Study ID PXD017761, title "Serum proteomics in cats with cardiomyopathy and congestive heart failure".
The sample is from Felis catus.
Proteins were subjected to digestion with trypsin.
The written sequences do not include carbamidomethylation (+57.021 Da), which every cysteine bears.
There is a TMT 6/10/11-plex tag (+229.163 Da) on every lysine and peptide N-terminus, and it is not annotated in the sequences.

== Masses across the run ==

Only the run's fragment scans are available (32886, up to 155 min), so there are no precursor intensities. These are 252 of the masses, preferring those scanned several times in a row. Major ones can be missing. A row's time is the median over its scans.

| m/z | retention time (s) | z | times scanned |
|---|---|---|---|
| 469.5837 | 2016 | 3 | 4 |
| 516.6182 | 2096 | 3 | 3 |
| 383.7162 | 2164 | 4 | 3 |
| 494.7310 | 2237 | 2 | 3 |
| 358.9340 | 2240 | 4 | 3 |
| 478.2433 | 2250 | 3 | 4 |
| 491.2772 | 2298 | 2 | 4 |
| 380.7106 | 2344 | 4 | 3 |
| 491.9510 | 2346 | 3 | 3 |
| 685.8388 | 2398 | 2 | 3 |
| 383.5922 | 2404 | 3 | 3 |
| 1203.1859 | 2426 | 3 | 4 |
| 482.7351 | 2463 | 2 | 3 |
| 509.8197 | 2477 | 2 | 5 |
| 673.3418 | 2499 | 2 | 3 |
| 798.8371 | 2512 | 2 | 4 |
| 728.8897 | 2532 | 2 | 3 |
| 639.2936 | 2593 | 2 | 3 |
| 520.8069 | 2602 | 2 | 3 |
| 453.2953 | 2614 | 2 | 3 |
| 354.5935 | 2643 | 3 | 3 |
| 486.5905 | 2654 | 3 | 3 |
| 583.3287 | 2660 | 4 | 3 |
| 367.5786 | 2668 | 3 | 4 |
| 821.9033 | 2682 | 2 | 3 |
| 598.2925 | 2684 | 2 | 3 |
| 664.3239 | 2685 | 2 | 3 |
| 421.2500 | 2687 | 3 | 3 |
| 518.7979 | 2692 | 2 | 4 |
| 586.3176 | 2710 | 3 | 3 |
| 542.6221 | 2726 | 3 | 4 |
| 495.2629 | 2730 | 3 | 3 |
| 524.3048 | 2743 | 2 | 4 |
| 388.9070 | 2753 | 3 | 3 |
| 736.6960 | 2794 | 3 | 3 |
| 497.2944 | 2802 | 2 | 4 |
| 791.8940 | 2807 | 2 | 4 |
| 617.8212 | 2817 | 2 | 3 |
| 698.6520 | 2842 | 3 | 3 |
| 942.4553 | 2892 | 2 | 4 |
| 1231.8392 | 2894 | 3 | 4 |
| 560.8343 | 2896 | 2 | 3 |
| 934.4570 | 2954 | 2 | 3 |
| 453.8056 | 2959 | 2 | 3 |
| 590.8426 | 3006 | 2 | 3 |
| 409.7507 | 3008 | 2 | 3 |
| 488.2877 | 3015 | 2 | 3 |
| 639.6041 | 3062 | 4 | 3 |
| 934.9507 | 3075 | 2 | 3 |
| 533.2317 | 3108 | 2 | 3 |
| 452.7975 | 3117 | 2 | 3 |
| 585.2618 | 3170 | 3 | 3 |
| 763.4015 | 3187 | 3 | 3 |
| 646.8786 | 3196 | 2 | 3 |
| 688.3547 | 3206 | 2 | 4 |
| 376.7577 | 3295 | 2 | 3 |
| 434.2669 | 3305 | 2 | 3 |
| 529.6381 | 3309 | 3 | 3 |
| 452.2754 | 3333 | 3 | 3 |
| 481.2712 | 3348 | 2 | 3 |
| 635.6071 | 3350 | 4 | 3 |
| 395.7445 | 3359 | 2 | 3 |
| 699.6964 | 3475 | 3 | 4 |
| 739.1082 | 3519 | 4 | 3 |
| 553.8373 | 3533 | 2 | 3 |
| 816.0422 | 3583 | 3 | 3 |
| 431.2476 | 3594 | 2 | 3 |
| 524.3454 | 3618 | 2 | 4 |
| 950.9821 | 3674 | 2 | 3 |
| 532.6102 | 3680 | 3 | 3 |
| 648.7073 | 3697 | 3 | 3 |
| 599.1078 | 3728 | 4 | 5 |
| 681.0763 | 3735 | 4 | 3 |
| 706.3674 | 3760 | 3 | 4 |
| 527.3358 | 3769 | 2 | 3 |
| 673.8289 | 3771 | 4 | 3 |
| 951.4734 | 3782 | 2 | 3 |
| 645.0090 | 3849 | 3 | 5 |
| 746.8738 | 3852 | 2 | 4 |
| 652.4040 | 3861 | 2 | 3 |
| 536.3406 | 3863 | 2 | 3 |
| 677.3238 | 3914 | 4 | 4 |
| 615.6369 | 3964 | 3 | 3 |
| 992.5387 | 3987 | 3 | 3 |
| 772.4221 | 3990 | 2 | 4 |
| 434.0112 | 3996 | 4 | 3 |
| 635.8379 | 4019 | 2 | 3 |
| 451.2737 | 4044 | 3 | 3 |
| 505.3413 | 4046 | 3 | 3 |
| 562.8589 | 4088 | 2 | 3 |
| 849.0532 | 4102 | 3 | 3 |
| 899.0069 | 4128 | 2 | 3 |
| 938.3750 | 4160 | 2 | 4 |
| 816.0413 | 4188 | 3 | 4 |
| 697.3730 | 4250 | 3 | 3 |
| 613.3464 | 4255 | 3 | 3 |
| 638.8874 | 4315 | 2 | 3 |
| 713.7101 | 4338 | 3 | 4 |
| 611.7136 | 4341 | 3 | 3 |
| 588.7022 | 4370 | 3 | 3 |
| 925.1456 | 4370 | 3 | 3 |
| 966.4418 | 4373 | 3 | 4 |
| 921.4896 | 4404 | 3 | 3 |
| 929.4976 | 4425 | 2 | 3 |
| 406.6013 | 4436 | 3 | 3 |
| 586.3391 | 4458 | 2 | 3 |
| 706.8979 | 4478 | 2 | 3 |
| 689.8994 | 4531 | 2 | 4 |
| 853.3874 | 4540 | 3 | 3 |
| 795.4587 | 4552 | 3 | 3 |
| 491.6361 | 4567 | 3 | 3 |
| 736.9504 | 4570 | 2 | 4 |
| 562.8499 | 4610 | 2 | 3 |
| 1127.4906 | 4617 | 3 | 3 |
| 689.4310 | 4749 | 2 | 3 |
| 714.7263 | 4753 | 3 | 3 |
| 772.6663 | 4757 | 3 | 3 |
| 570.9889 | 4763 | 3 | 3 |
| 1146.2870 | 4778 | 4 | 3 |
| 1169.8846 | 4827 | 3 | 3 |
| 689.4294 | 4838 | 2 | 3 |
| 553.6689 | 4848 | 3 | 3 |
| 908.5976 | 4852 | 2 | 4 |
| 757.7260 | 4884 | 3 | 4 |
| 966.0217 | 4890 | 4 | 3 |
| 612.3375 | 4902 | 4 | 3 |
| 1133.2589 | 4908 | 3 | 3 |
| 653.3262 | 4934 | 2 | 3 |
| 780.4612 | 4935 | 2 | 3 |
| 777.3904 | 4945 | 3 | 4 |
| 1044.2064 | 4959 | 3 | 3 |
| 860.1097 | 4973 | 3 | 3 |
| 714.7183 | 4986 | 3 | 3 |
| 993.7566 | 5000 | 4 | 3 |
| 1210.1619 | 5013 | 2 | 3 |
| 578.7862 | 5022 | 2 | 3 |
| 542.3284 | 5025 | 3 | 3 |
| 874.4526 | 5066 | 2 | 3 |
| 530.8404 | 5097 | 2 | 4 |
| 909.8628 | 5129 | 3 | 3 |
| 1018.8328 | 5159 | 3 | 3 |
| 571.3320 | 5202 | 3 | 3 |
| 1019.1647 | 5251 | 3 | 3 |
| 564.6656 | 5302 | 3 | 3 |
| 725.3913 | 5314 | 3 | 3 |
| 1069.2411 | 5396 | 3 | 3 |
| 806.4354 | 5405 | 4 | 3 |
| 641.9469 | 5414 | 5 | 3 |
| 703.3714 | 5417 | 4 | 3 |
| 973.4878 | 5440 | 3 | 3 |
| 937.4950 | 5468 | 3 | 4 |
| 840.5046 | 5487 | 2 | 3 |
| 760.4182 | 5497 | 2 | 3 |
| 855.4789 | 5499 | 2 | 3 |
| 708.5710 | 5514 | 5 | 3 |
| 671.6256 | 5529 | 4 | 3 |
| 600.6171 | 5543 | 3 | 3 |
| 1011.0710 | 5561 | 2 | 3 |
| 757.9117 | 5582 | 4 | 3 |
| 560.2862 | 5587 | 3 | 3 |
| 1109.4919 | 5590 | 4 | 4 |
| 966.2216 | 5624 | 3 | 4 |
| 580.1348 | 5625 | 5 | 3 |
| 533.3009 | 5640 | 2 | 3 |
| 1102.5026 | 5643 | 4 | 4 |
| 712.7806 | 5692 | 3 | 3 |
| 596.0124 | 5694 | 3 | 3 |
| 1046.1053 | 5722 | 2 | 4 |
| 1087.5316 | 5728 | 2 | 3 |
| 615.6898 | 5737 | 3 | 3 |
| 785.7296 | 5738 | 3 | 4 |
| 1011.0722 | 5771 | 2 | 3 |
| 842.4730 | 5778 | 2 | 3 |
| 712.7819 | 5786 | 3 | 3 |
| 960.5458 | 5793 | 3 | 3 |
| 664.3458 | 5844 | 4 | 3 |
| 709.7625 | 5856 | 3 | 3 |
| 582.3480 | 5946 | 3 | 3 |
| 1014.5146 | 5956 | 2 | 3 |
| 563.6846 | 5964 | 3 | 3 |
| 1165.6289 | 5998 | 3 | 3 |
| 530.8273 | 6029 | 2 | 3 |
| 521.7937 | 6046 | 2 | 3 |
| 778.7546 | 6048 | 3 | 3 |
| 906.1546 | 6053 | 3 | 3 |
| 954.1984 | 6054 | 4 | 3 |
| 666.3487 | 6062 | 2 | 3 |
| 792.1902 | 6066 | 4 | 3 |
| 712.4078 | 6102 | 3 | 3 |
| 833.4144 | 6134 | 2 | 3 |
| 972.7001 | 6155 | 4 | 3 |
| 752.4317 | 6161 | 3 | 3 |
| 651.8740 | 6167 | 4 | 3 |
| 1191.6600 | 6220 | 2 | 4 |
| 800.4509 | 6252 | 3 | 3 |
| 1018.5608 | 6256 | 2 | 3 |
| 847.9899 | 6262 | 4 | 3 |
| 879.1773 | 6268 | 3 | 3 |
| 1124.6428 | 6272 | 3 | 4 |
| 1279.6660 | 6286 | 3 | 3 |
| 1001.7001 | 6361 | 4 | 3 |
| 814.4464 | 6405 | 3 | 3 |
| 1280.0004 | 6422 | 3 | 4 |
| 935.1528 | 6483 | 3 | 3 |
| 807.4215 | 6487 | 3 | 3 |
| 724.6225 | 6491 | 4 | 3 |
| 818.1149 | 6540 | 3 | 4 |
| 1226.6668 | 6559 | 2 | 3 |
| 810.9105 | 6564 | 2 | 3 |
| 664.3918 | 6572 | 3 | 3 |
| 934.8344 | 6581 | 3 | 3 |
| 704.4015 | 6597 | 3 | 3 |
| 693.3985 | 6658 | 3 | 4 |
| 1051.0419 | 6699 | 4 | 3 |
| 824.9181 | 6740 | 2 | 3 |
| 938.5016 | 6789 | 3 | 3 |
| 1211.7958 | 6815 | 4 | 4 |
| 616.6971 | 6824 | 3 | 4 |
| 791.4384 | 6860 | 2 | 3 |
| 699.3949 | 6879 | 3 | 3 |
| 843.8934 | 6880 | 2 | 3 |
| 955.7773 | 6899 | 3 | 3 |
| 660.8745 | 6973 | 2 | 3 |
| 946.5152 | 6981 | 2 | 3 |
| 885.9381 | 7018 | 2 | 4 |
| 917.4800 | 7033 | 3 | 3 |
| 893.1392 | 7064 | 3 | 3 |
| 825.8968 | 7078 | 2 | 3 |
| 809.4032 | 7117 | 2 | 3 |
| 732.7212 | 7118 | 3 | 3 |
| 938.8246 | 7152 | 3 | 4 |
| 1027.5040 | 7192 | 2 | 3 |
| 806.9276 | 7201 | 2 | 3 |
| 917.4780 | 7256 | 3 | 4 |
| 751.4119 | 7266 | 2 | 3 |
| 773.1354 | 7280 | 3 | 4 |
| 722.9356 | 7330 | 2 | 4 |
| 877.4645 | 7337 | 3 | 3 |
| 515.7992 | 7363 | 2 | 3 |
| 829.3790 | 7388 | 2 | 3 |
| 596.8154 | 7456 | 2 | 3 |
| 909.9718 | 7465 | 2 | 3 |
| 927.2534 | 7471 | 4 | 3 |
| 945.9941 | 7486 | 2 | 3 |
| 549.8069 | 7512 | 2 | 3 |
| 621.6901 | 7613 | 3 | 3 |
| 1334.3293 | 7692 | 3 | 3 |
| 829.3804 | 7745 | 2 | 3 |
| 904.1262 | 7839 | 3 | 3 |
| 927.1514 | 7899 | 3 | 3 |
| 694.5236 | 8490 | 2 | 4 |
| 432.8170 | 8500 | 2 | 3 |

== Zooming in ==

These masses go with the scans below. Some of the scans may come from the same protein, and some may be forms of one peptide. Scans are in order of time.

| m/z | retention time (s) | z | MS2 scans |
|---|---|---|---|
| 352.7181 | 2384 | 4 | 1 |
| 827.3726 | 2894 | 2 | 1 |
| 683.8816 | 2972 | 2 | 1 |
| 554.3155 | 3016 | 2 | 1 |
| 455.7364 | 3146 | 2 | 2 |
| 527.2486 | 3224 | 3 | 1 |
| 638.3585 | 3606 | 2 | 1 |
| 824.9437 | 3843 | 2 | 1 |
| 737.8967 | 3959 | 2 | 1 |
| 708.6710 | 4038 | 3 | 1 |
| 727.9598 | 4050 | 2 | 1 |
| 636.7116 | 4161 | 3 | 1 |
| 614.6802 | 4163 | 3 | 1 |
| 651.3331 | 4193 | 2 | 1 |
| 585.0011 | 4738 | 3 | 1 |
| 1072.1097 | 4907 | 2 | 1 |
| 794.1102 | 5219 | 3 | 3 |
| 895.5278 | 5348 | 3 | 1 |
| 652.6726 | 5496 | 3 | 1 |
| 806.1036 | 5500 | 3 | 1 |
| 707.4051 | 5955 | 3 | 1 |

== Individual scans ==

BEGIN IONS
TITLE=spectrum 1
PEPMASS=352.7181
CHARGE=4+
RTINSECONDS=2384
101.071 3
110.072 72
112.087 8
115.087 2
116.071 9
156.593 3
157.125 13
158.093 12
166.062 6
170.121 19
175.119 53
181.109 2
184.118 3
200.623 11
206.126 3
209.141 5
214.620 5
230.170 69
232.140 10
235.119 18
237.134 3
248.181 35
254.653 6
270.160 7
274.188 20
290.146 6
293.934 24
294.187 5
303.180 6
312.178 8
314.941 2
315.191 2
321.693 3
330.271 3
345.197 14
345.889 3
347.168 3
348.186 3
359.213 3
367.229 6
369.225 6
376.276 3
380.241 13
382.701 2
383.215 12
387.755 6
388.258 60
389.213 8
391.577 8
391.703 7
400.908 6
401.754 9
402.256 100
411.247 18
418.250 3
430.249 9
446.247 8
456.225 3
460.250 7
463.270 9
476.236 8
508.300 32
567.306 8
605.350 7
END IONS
Fragment assignments:
m/z 402.256: b3(2+)
m/z 110.072: imm H
m/z 230.170: cleaved tag
m/z 175.119: y1
m/z 508.300: y4
m/z 274.188: y2
m/z 411.247: y3
m/z 235.119: int. PH
m/z 345.197: b1
m/z 158.093: y1-NH3
m/z 446.247: b2
m/z 112.087: imm R-NH3
m/z 605.350: y5
m/z 254.653: y4(2+)
m/z 303.180: y5(2+)
m/z 209.141: int. HV-CO
m/z 237.134: int. HV
m/z 206.126: y3(2+)
m/z 418.250: a2
Putative peptide: DTKPPHVR
How sure: 0.99
From: Carboxylic ester hydrolase (CES2, A0ABI7W7D5)

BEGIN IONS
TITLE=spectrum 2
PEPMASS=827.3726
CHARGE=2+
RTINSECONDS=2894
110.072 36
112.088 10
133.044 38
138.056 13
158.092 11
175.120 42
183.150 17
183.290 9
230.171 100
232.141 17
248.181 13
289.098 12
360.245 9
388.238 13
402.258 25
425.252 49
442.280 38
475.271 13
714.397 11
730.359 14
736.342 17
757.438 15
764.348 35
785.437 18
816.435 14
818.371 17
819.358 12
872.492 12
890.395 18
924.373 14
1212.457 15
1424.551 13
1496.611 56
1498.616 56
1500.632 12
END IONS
Fragment assignments:
m/z 230.171: cleaved tag
m/z 425.252: y4-NH3
m/z 175.120: y1
m/z 133.044: imm C(cam)
m/z 442.280: y4
m/z 764.348: b5
m/z 890.395: y7
m/z 818.371: parent-H2O(2+)
m/z 232.141: y2
m/z 1212.457: b8
m/z 924.373: b6
m/z 730.359: y6
m/z 475.271: b3
m/z 388.238: b2
m/z 158.092: y1-NH3
m/z 112.088: imm R-NH3
m/z 360.245: a2
Putative peptide: GTSCECQCPLGR
How sure: 0.99
From: MACPF domain-containing protein (C8A, A0ABI8A625)

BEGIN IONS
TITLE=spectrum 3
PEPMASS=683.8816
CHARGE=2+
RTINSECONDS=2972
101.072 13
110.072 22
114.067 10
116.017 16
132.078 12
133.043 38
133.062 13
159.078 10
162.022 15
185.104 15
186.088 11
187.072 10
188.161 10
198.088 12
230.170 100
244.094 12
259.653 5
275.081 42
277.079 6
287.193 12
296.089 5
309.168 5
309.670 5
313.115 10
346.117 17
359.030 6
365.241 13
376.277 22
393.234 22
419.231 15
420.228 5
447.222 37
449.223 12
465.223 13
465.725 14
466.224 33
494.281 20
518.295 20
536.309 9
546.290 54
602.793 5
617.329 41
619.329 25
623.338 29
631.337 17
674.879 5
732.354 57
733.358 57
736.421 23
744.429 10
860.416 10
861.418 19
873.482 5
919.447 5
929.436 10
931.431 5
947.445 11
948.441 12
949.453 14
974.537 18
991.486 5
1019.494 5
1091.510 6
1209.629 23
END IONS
Fragment assignments:
m/z 230.170: cleaved tag
m/z 133.043: imm C(cam)
m/z 623.338: y3
m/z 736.421: y4
m/z 376.277: y1
m/z 110.072: imm H
m/z 393.234: b1
m/z 518.295: y2-H2O
m/z 494.281: b2
m/z 974.537: y6
m/z 631.337: b3
m/z 365.241: a1
m/z 744.429: b4
m/z 536.309: y2
m/z 873.482: y5
m/z 991.486: b6
m/z 674.879: parent-H2O(2+)
Putative peptide: YTHLSCK
How sure: 0.99
From: Acrosin (CFI, A0ABI7ZBP8)

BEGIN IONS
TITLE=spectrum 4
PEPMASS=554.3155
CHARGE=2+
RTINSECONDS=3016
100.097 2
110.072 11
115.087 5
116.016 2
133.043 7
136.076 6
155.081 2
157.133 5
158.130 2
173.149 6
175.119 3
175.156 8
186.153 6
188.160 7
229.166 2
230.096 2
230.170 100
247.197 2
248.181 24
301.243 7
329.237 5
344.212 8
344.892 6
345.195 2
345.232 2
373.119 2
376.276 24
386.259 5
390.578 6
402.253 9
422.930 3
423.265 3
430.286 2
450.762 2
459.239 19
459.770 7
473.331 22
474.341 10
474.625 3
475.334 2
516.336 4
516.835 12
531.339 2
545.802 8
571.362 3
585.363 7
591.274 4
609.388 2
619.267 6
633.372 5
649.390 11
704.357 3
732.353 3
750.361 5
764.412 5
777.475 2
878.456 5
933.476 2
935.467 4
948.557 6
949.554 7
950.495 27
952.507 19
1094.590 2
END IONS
Fragment assignments: none
Putative peptide: no reliable match

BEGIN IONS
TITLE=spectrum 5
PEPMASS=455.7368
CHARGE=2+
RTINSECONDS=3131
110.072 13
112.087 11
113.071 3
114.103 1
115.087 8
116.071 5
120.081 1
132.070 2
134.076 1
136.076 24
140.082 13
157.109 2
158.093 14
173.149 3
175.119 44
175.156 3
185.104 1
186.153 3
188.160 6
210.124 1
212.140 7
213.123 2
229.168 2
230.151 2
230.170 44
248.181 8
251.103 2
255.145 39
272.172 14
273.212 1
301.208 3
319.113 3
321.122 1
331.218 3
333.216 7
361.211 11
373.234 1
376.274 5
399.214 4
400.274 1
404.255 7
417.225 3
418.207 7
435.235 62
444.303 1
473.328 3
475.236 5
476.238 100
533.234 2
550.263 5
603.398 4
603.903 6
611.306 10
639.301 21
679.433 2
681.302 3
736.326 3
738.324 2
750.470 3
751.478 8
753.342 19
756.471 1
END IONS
Fragment assignments: none
Putative peptide: not identified

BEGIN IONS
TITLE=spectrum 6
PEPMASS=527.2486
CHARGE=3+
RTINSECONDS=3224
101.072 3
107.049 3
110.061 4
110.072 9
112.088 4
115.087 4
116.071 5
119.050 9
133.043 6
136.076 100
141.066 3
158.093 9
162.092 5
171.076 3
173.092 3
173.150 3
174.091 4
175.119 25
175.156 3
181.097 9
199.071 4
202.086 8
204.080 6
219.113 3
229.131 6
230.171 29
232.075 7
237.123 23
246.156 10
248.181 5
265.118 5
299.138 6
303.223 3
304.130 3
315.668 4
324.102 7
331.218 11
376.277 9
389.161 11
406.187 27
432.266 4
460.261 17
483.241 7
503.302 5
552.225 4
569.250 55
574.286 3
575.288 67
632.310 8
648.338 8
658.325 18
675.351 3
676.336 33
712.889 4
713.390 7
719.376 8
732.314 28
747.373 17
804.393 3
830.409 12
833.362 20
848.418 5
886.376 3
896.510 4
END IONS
Fragment assignments:
m/z 136.076: imm Y
m/z 575.288: b3
m/z 569.250: y4
m/z 676.336: b4
m/z 230.171: cleaved tag
m/z 732.314: y5
m/z 406.187: y3
m/z 175.119: y1
m/z 237.123: int. TY-CO
m/z 833.362: y6
m/z 658.325: b4-H2O
m/z 460.261: b2
m/z 747.373: b5
m/z 830.409: b6-H2O
m/z 331.218: b1
m/z 389.161: y3-NH3
m/z 246.156: y2
m/z 158.093: y1-NH3
m/z 648.338: a4
m/z 719.376: a5
m/z 324.102: int. YC
m/z 232.075: int. CA
m/z 204.080: int. CA-CO
m/z 133.043: imm C(cam)
m/z 229.131: y2-NH3
m/z 265.118: int. TY
m/z 848.418: b6
m/z 552.225: y4-NH3
m/z 432.266: a2
m/z 112.088: imm R-NH3
m/z 303.223: a1
m/z 173.092: int. TA
Putative peptide: TEDTATYYCAR
How sure: 0.99
From: Ig-like domain-containing protein (A0ABI7Y318)

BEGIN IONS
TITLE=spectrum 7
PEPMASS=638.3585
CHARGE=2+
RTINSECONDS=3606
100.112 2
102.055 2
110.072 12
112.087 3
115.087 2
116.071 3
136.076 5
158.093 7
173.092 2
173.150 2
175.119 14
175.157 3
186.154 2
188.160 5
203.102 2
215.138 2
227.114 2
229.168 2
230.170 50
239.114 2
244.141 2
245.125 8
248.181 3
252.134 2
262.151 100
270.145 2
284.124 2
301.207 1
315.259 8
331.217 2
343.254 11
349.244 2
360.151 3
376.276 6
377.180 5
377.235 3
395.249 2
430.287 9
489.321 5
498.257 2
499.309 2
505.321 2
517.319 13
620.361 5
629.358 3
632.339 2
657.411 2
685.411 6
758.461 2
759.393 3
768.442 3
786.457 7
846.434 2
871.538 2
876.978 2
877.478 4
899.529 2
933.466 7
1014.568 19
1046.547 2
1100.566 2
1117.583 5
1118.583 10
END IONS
Fragment assignments:
m/z 262.151: y2
m/z 230.170: cleaved tag
m/z 1014.568: b8
m/z 175.119: y1
m/z 517.319: b3
m/z 343.254: b1
m/z 430.287: b2
m/z 315.259: a1
m/z 245.125: y2-NH3
m/z 786.457: b6
m/z 933.466: y9
m/z 158.093: y1-NH3
m/z 685.411: b5
m/z 377.180: y3
m/z 489.321: a3
m/z 112.087: imm R-NH3
m/z 360.151: y3-NH3
m/z 768.442: b6-H2O
m/z 629.358: parent-H2O(2+)
m/z 498.257: int. PATLN(deam)
m/z 252.134: int. PAT-H2O
m/z 499.309: b3-H2O
m/z 758.461: a6
m/z 270.145: int. PAT
m/z 173.092: int. AT
m/z 244.141: y2-H2O
m/z 846.434: y8
m/z 657.411: a5
m/z 215.138: int. TL
Putative peptide: LSSPATLN(deam)SR
How sure: 0.99
From: Trypsin (P00761, Sus scrofa), a common contaminant

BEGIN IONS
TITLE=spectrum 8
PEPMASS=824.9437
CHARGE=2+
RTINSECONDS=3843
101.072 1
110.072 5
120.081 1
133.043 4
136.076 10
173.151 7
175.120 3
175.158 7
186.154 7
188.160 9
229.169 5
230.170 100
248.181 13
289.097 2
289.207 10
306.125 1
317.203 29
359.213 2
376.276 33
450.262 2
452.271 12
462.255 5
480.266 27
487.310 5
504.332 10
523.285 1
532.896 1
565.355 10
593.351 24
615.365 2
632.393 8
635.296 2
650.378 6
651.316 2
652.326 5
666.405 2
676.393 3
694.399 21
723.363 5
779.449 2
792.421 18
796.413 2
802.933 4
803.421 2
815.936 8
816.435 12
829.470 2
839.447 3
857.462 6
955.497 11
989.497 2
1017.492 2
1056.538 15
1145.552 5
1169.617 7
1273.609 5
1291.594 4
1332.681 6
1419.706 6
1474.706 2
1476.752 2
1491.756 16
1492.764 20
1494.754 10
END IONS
Fragment assignments:
m/z 230.170: cleaved tag
m/z 376.276: y1
m/z 317.203: b1
m/z 480.266: b2
m/z 593.351: b3
m/z 694.399: b4
m/z 792.421: y4
m/z 1056.538: y6
m/z 816.435: parent-NH3(2+)
m/z 452.271: a2
m/z 565.355: a3
m/z 504.332: y2
m/z 289.207: a1
m/z 136.076: imm Y
m/z 632.393: y3
m/z 815.936: parent-H2O(2+)
m/z 1169.617: y7
m/z 1332.681: y8
m/z 857.462: b5
m/z 1273.609: b8
m/z 462.255: b2-H2O
m/z 487.310: y2-NH3
m/z 1145.552: b7
m/z 133.043: imm C(cam)
m/z 839.447: b5-H2O
m/z 676.393: b4-H2O
m/z 615.365: y3-NH3
m/z 1017.492: b6
m/z 989.497: a6
m/z 289.097: int. CQ
m/z 666.405: a4
m/z 829.470: a5
m/z 101.072: imm Q
Putative peptide: SYLTYCQQK
How sure: 0.99
From: Acrosin (CFI, A0ABI7ZBP8)

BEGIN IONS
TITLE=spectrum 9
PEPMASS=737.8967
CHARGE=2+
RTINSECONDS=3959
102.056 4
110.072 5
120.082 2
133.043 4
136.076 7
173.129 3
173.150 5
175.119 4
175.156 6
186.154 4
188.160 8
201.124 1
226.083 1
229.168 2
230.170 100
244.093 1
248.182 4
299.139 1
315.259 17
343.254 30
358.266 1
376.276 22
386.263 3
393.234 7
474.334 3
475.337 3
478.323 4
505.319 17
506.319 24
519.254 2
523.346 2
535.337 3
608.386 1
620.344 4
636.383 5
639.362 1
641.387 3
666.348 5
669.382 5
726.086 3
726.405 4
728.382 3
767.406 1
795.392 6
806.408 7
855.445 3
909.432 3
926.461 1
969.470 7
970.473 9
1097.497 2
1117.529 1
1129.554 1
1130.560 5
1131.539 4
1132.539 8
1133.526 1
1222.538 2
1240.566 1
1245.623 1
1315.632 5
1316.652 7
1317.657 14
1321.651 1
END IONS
Fragment assignments:
m/z 230.170: cleaved tag
m/z 343.254: b1
m/z 506.319: b2
m/z 376.276: y1
m/z 315.259: a1
m/z 505.319: y2
m/z 970.473: b6
m/z 1132.539: y7
m/z 806.408: y5
m/z 969.470: y6
m/z 136.076: imm Y
m/z 669.382: b3
m/z 478.323: a2
m/z 726.405: b4
m/z 620.344: y3
m/z 102.056: imm E
m/z 855.445: b5
m/z 641.387: a3
m/z 358.266: y1-H2O
Putative peptide: LYYGEDEK
How sure: 0.99
From: MACPF domain-containing protein (C8A, A0ABI8A625)

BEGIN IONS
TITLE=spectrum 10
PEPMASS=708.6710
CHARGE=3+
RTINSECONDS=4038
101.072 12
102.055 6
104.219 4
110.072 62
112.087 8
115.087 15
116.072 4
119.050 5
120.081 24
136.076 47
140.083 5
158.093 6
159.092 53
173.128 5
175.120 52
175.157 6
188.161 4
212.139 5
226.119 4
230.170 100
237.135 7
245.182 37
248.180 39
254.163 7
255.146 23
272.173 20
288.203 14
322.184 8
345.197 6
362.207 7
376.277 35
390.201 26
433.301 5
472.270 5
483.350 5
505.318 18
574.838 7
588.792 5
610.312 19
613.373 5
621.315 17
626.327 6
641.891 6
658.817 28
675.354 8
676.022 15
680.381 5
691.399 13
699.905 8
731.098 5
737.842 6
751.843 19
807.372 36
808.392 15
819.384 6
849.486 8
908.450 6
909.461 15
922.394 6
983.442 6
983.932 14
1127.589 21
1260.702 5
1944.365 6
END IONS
Fragment assignments: none
Putative peptide: no confident match

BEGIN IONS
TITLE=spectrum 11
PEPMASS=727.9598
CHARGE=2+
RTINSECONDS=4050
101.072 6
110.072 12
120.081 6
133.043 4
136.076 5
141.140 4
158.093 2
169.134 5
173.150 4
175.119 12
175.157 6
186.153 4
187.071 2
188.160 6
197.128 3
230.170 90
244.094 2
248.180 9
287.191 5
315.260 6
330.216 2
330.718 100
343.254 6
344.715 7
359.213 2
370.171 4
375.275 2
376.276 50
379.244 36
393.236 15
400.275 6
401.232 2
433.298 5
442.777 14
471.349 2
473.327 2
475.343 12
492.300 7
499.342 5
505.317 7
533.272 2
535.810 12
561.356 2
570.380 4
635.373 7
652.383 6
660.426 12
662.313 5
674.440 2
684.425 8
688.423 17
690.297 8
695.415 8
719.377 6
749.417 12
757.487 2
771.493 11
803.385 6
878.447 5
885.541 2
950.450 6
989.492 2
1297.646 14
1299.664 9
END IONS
Fragment assignments:
m/z 230.170: cleaved tag
m/z 376.276: y1
m/z 771.493: y5
m/z 684.425: b5
m/z 343.254: b1
m/z 101.072: imm Q
m/z 315.260: a1
m/z 400.275: b2
m/z 499.342: b3
m/z 570.380: b4
m/z 471.349: a3
m/z 885.541: y6
m/z 674.440: y4
Putative peptide: IGVANPGLQK
How sure: 0.98
From: Carbonic anhydrase (CA2, A0ABI7XXV4)

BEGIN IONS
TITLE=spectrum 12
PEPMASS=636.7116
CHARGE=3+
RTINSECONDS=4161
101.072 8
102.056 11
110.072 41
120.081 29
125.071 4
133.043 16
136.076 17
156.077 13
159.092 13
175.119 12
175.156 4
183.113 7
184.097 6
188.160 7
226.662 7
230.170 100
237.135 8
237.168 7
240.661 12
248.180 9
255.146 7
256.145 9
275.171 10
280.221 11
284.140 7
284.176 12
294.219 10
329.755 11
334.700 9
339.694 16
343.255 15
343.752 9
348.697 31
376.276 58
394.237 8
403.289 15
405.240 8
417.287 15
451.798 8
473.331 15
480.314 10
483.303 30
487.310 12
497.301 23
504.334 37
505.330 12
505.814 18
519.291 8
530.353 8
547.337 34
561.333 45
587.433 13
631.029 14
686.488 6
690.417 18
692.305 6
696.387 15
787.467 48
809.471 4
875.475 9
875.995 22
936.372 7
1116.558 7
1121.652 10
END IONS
Fragment assignments:
m/z 230.170: cleaved tag
m/z 376.276: y1
m/z 787.467: y4
m/z 561.333: b5(2+)
m/z 504.334: y2
m/z 120.081: imm F
m/z 497.301: b4(2+)
m/z 690.417: y3
m/z 133.043: imm C(cam)
m/z 417.287: b3(2+)
m/z 631.029: parent-NH3(3+)
m/z 159.092: imm W
m/z 587.433: b1
m/z 487.310: y2-NH3
m/z 294.219: b1(2+)
m/z 1121.652: b5
m/z 343.752: b2(2+)
m/z 101.072: imm Q
m/z 394.237: y4(2+)
Putative peptide: KVFCQPWQK
How sure: 0.99
From: Acrosin (CFI, A0ABI7ZBP8)

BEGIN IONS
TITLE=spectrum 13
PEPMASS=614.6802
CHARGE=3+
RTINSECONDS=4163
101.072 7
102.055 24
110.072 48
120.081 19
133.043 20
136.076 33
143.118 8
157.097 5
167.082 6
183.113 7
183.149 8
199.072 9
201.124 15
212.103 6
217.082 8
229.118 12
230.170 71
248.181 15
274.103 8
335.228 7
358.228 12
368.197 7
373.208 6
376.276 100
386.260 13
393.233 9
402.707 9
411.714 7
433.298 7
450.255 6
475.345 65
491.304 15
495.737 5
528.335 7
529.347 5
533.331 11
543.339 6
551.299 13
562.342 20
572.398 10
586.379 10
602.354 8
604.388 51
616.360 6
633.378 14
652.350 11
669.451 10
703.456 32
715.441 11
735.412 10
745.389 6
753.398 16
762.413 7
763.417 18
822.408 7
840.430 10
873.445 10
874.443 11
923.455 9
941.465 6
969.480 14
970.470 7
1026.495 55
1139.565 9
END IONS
Fragment assignments:
m/z 376.276: y1
m/z 230.170: cleaved tag
m/z 475.345: y2
m/z 1026.495: b8
m/z 604.388: y3
m/z 136.076: imm Y
m/z 703.456: y4
m/z 102.055: imm E
m/z 753.398: b5
m/z 201.124: int. VE-CO
m/z 969.480: b7
m/z 551.299: b3
m/z 229.118: int. VE
m/z 652.350: b4
m/z 586.379: y3-H2O
m/z 840.430: b6
m/z 199.072: int. SE-H2O
m/z 393.233: b1
m/z 274.103: int. SEG
m/z 217.082: int. SE
m/z 450.255: b2
Putative peptide: YGTTTSEGIVEVK
How sure: 0.99
From: Acrosin (CFI, A0ABI7ZBP8)
Likely co-fragmented peptide: QLGCGQPLSPPVK/3 at m/z 613.69, with b3 528.335, y3 572.398, y4 669.451, b5 745.389, b6 873.445

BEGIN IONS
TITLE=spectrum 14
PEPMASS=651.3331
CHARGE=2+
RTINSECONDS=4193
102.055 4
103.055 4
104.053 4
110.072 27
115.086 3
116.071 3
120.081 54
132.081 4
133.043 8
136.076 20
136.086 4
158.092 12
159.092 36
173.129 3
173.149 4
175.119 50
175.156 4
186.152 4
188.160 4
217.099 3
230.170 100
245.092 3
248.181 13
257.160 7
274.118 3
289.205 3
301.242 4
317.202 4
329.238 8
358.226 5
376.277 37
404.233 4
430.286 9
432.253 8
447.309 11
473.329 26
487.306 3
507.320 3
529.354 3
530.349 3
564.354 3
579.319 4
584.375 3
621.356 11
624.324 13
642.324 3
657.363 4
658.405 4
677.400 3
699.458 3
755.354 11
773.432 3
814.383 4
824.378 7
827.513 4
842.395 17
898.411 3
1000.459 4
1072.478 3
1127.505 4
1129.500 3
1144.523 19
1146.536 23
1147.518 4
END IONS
Fragment assignments:
m/z 230.170: cleaved tag
m/z 175.119: y1
m/z 159.092: imm W
m/z 136.076: imm Y
m/z 842.395: b6
m/z 624.324: b4
m/z 158.092: y1-NH3
m/z 755.354: b5
m/z 257.160: y2-NH3
m/z 824.378: b6-H2O
m/z 404.233: b2
m/z 104.053: imm M
m/z 317.202: b1
m/z 898.411: y7
m/z 289.205: a1
m/z 642.324: parent-H2O(2+)
Putative peptide: SSYGMSWVR
How sure: 0.99
From: Ig-like domain-containing protein (A0ABI7Y318)

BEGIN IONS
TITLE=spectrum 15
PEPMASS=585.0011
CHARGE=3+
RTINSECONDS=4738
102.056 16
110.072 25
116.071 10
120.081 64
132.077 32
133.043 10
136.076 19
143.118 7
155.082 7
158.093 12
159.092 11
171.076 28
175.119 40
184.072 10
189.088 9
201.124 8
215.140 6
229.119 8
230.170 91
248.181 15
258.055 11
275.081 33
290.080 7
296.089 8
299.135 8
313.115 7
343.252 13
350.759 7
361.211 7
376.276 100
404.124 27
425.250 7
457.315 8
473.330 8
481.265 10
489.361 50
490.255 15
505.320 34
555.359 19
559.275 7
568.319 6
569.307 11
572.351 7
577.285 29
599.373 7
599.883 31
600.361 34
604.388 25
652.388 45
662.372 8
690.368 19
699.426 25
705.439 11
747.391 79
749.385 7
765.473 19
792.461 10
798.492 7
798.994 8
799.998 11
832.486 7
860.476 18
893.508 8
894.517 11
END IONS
Fragment assignments:
m/z 376.276: y1
m/z 230.170: cleaved tag
m/z 747.391: b5
m/z 489.361: y2
m/z 577.285: b3
m/z 604.388: y3
m/z 690.368: b4
m/z 860.476: b6
m/z 102.056: imm E
m/z 490.255: b2
m/z 705.439: y4
m/z 792.461: y5
m/z 893.508: y6
m/z 662.372: a4
m/z 559.275: b3-H2O
m/z 832.486: a6
m/z 361.211: b1
Putative peptide: MESLGITSTDIK
How sure: 0.99
From: MACPF domain-containing protein (C8A, A0ABI8A625)

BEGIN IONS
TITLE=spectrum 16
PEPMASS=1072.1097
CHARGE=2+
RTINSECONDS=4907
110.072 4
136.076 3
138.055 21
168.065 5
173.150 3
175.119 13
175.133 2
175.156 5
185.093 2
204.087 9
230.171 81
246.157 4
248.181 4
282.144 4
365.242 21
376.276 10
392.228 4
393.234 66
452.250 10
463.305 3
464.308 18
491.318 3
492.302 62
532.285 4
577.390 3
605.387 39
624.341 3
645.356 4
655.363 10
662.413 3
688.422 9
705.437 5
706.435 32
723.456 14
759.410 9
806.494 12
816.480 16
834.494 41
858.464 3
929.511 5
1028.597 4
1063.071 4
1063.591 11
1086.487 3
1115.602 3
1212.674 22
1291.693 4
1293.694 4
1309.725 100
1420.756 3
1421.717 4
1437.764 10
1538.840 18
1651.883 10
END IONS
Fragment assignments:
m/z 1309.725: y13
m/z 230.171: cleaved tag
m/z 393.234: b1
m/z 492.302: b2
m/z 834.494: b5
m/z 605.387: b3
m/z 706.435: b4
m/z 1212.674: y12
m/z 365.242: a1
m/z 464.308: a2
m/z 1538.840: y15
m/z 816.480: b5-H2O
m/z 175.119: y1
m/z 806.494: a5
m/z 1063.591: parent-NH3(2+)
m/z 1437.764: y14
m/z 452.250: int. PPSVA
m/z 655.363: y13(2+)
m/z 688.422: b4-H2O
m/z 759.410: y7
m/z 929.511: y9
m/z 1291.693: y13-H2O
m/z 246.157: y2
m/z 532.285: y5
m/z 1028.597: b7
m/z 282.144: int. PPS
m/z 577.390: a3
m/z 1115.602: y11
m/z 1420.756: y14-NH3
m/z 136.076: imm Y
m/z 185.093: int. PS
Putative peptide: YVLTQPPSVAVNLGQTAR
How sure: 0.99
From: Ig lambda variable (A0A291NH87)

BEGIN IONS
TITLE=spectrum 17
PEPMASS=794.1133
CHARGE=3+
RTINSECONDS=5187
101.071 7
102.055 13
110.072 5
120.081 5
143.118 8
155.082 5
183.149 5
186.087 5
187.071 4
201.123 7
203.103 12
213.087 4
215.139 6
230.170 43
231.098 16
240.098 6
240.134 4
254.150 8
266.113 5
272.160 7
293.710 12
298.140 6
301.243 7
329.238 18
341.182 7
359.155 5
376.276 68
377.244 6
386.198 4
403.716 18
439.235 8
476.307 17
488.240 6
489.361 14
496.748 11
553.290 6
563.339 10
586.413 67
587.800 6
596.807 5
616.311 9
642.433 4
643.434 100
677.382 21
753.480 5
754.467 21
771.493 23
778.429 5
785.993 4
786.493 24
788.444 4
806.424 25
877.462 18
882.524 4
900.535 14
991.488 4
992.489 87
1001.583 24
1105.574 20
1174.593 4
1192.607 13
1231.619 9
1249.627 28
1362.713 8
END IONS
Fragment assignments: none
Putative peptide: unidentified

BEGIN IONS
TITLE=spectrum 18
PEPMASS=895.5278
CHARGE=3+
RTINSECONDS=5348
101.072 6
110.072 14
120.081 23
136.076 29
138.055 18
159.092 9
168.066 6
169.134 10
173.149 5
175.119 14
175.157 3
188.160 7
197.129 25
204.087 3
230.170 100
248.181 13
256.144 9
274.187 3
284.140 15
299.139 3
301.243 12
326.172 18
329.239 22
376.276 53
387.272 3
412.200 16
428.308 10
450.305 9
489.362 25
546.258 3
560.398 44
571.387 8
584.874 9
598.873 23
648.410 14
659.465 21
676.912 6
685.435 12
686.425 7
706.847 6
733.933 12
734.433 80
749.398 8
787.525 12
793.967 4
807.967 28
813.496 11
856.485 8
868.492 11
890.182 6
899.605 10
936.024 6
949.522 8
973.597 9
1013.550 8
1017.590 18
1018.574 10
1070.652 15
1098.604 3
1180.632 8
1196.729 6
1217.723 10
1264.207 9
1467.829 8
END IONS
Fragment assignments:
m/z 230.170: cleaved tag
m/z 734.433: b11(2+)
m/z 376.276: y1
m/z 560.398: y3
m/z 807.967: b12(2+)
m/z 489.362: y2
m/z 120.081: imm F
m/z 598.873: b8(2+)
m/z 329.239: b1
m/z 659.465: y4
m/z 412.200: int. PWQ
m/z 284.140: int. PW
m/z 1070.652: y7
m/z 648.410: b9(2+)
m/z 787.525: y5
m/z 301.243: a1
m/z 899.605: b5
m/z 1217.723: y8
m/z 428.308: b2
m/z 450.305: b5(2+)
m/z 159.092: imm W
m/z 256.144: int. PW-CO
m/z 973.597: y6
m/z 1467.829: b11
m/z 1013.550: b15(2+)
m/z 949.522: b14(2+)
m/z 856.485: b13(2+)
m/z 1196.729: b8
m/z 676.912: b10(2+)
m/z 101.072: imm Q
m/z 1098.604: b17(2+)
Putative peptide: VVGGKPAEVGDFPWQVAIK
How sure: 0.99
From: Acrosin (CFI, A0ABI7ZBP8)

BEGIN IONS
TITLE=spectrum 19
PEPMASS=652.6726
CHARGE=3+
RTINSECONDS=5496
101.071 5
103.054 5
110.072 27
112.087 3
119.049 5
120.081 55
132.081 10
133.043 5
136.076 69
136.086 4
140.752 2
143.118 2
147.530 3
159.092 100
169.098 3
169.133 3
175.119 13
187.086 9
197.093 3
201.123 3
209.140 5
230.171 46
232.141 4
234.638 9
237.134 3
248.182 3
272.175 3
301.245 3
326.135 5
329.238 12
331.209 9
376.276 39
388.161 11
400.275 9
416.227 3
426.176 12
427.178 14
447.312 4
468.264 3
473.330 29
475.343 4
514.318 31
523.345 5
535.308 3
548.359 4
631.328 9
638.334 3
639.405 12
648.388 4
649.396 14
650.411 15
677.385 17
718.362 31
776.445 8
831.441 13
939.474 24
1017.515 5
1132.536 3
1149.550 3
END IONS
Fragment assignments:
m/z 159.092: imm W
m/z 136.076: imm Y
m/z 120.081: imm F
m/z 230.171: cleaved tag
m/z 514.318: b3
m/z 718.362: y6
m/z 110.072: imm H
m/z 939.474: b6
m/z 677.385: b4
m/z 831.441: y7
m/z 175.119: y1
m/z 329.238: b1
m/z 388.161: int. SYH
m/z 631.328: y5
m/z 400.275: b2
m/z 331.209: y3
m/z 234.638: y4(2+)
m/z 1017.515: y8
m/z 209.140: int. HV-CO
m/z 232.141: y2
m/z 1132.536: y9
m/z 301.245: a1
m/z 468.264: y4
m/z 237.134: int. HV
m/z 201.123: int. IS
m/z 112.087: imm R-NH3
m/z 416.227: y7(2+)
Putative peptide: VANYFDWISYHVGR
How sure: 0.99
From: Acrosin (CFI, A0ABI7ZBP8)

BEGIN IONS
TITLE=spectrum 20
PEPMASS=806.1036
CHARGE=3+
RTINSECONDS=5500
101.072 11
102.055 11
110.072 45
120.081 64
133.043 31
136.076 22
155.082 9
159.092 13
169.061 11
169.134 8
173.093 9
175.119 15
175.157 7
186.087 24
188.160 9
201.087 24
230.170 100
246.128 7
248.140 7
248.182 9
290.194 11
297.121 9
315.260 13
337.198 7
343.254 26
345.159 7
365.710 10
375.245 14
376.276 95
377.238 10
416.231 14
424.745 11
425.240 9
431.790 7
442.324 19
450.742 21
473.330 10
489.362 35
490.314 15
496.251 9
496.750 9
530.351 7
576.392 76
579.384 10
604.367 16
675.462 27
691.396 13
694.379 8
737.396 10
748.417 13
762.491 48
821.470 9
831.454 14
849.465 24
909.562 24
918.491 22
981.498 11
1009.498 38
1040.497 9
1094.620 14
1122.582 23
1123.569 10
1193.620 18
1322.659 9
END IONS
Fragment assignments:
m/z 230.170: cleaved tag
m/z 376.276: y1
m/z 576.392: y3
m/z 120.081: imm F
m/z 762.491: y5
m/z 1009.498: b7
m/z 489.362: y2
m/z 133.043: imm C(cam)
m/z 675.462: y4
m/z 186.087: int. GQ
m/z 201.087: int. AE
m/z 849.465: b6
m/z 909.562: y6
m/z 1122.582: b8
m/z 1193.620: b9
m/z 604.367: b3
m/z 831.454: b6-H2O
m/z 748.417: b5
m/z 691.396: b4
m/z 101.072: imm Q
m/z 981.498: a7
m/z 102.055: imm E
m/z 377.238: b1
m/z 173.093: int. AE-CO
m/z 1322.659: b10
m/z 821.470: a6
m/z 345.159: int. CIA
Putative peptide: FLNSGTCIAEGQFSVSLK
How sure: 0.99
From: Acrosin (CFI, A0ABI7ZBP8)

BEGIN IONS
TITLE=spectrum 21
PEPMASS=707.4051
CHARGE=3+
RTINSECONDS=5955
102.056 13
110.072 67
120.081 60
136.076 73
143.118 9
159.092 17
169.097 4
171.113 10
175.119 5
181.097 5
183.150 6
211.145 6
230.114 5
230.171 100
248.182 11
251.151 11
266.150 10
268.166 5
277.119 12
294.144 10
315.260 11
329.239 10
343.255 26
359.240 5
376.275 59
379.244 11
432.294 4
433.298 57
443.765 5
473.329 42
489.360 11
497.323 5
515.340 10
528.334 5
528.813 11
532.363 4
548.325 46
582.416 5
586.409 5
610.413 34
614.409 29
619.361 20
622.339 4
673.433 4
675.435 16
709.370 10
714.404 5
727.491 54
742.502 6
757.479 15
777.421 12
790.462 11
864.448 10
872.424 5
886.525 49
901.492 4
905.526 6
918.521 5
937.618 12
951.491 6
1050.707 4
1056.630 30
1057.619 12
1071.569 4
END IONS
Fragment assignments:
m/z 230.171: cleaved tag
m/z 120.081: imm F
m/z 376.275: y1
m/z 433.298: y2
m/z 886.525: b6
m/z 548.325: y3
m/z 610.413: b4
m/z 1056.630: b8
m/z 343.255: b1
m/z 619.361: y4
m/z 757.479: b5
m/z 102.056: imm E
m/z 777.421: y6
m/z 315.260: a1
m/z 266.150: y3-NH3(2+)
m/z 951.491: y8
m/z 230.114: int. ASA
m/z 268.166: int. PGI
m/z 582.416: a4
m/z 497.323: b3
Putative peptide: IPGIFEIGISSASAN(deam)GK
How sure: 0.99
From: MACPF domain-containing protein (DNER, A0ABI8A6C1)

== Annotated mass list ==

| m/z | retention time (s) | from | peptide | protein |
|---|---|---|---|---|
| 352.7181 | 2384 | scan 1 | DTKPPHVR | CES2 |
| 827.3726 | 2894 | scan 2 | GTSCECQCPLGR | C8A |
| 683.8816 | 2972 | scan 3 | YTHLSCK | CFI |
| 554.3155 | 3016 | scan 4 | unknown | - |
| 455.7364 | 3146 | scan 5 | unknown | - |
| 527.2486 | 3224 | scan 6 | TEDTATYYCAR | Ig-like domain-containing protein (A0ABI7Y318) |
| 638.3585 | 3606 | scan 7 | LSSPATLN(deam)SR | Trypsin (P00761) of Sus scrofa, a contaminant |
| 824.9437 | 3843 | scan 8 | SYLTYCQQK | CFI |
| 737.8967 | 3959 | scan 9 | LYYGEDEK | C8A |
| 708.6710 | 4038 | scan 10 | unknown | - |
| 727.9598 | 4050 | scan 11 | IGVANPGLQK | CA2 |
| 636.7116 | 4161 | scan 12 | KVFCQPWQK | CFI |
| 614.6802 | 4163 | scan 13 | YGTTTSEGIVEVK | CFI |
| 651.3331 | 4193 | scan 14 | SSYGMSWVR | Ig-like domain-containing protein (A0ABI7Y318) |
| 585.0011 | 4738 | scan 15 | MESLGITSTDIK | C8A |
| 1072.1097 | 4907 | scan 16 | YVLTQPPSVAVNLGQTAR | Ig lambda variable (A0A291NH87) |
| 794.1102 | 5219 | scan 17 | unknown | - |
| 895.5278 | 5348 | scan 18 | VVGGKPAEVGDFPWQVAIK | CFI |
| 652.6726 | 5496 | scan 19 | VANYFDWISYHVGR | CFI |
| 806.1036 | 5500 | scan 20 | FLNSGTCIAEGQFSVSLK | CFI |
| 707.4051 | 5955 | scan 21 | IPGIFEIGISSASAN(deam)GK | DNER |

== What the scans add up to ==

- Scans 2, 9 and 15: 3 peptides of MACPF domain-containing protein (C8A, A0ABI8A625). These scans cover residues 200-207, 366-377 and 518-529 of its 590 residues.
- Scans 3, 8, 12, 13, 18, 19 and 20: 7 peptides of Acrosin (CFI, A0ABI7ZBP8). These scans cover residues 55-70, 98-106, 117-147, 376-394 and 642-655 of its 663 residues.
- Scans 6 and 14: 2 peptides of Ig-like domain-containing protein (A0ABI7Y318). These scans cover residues 90-98 and 148-158 of its 237 residues.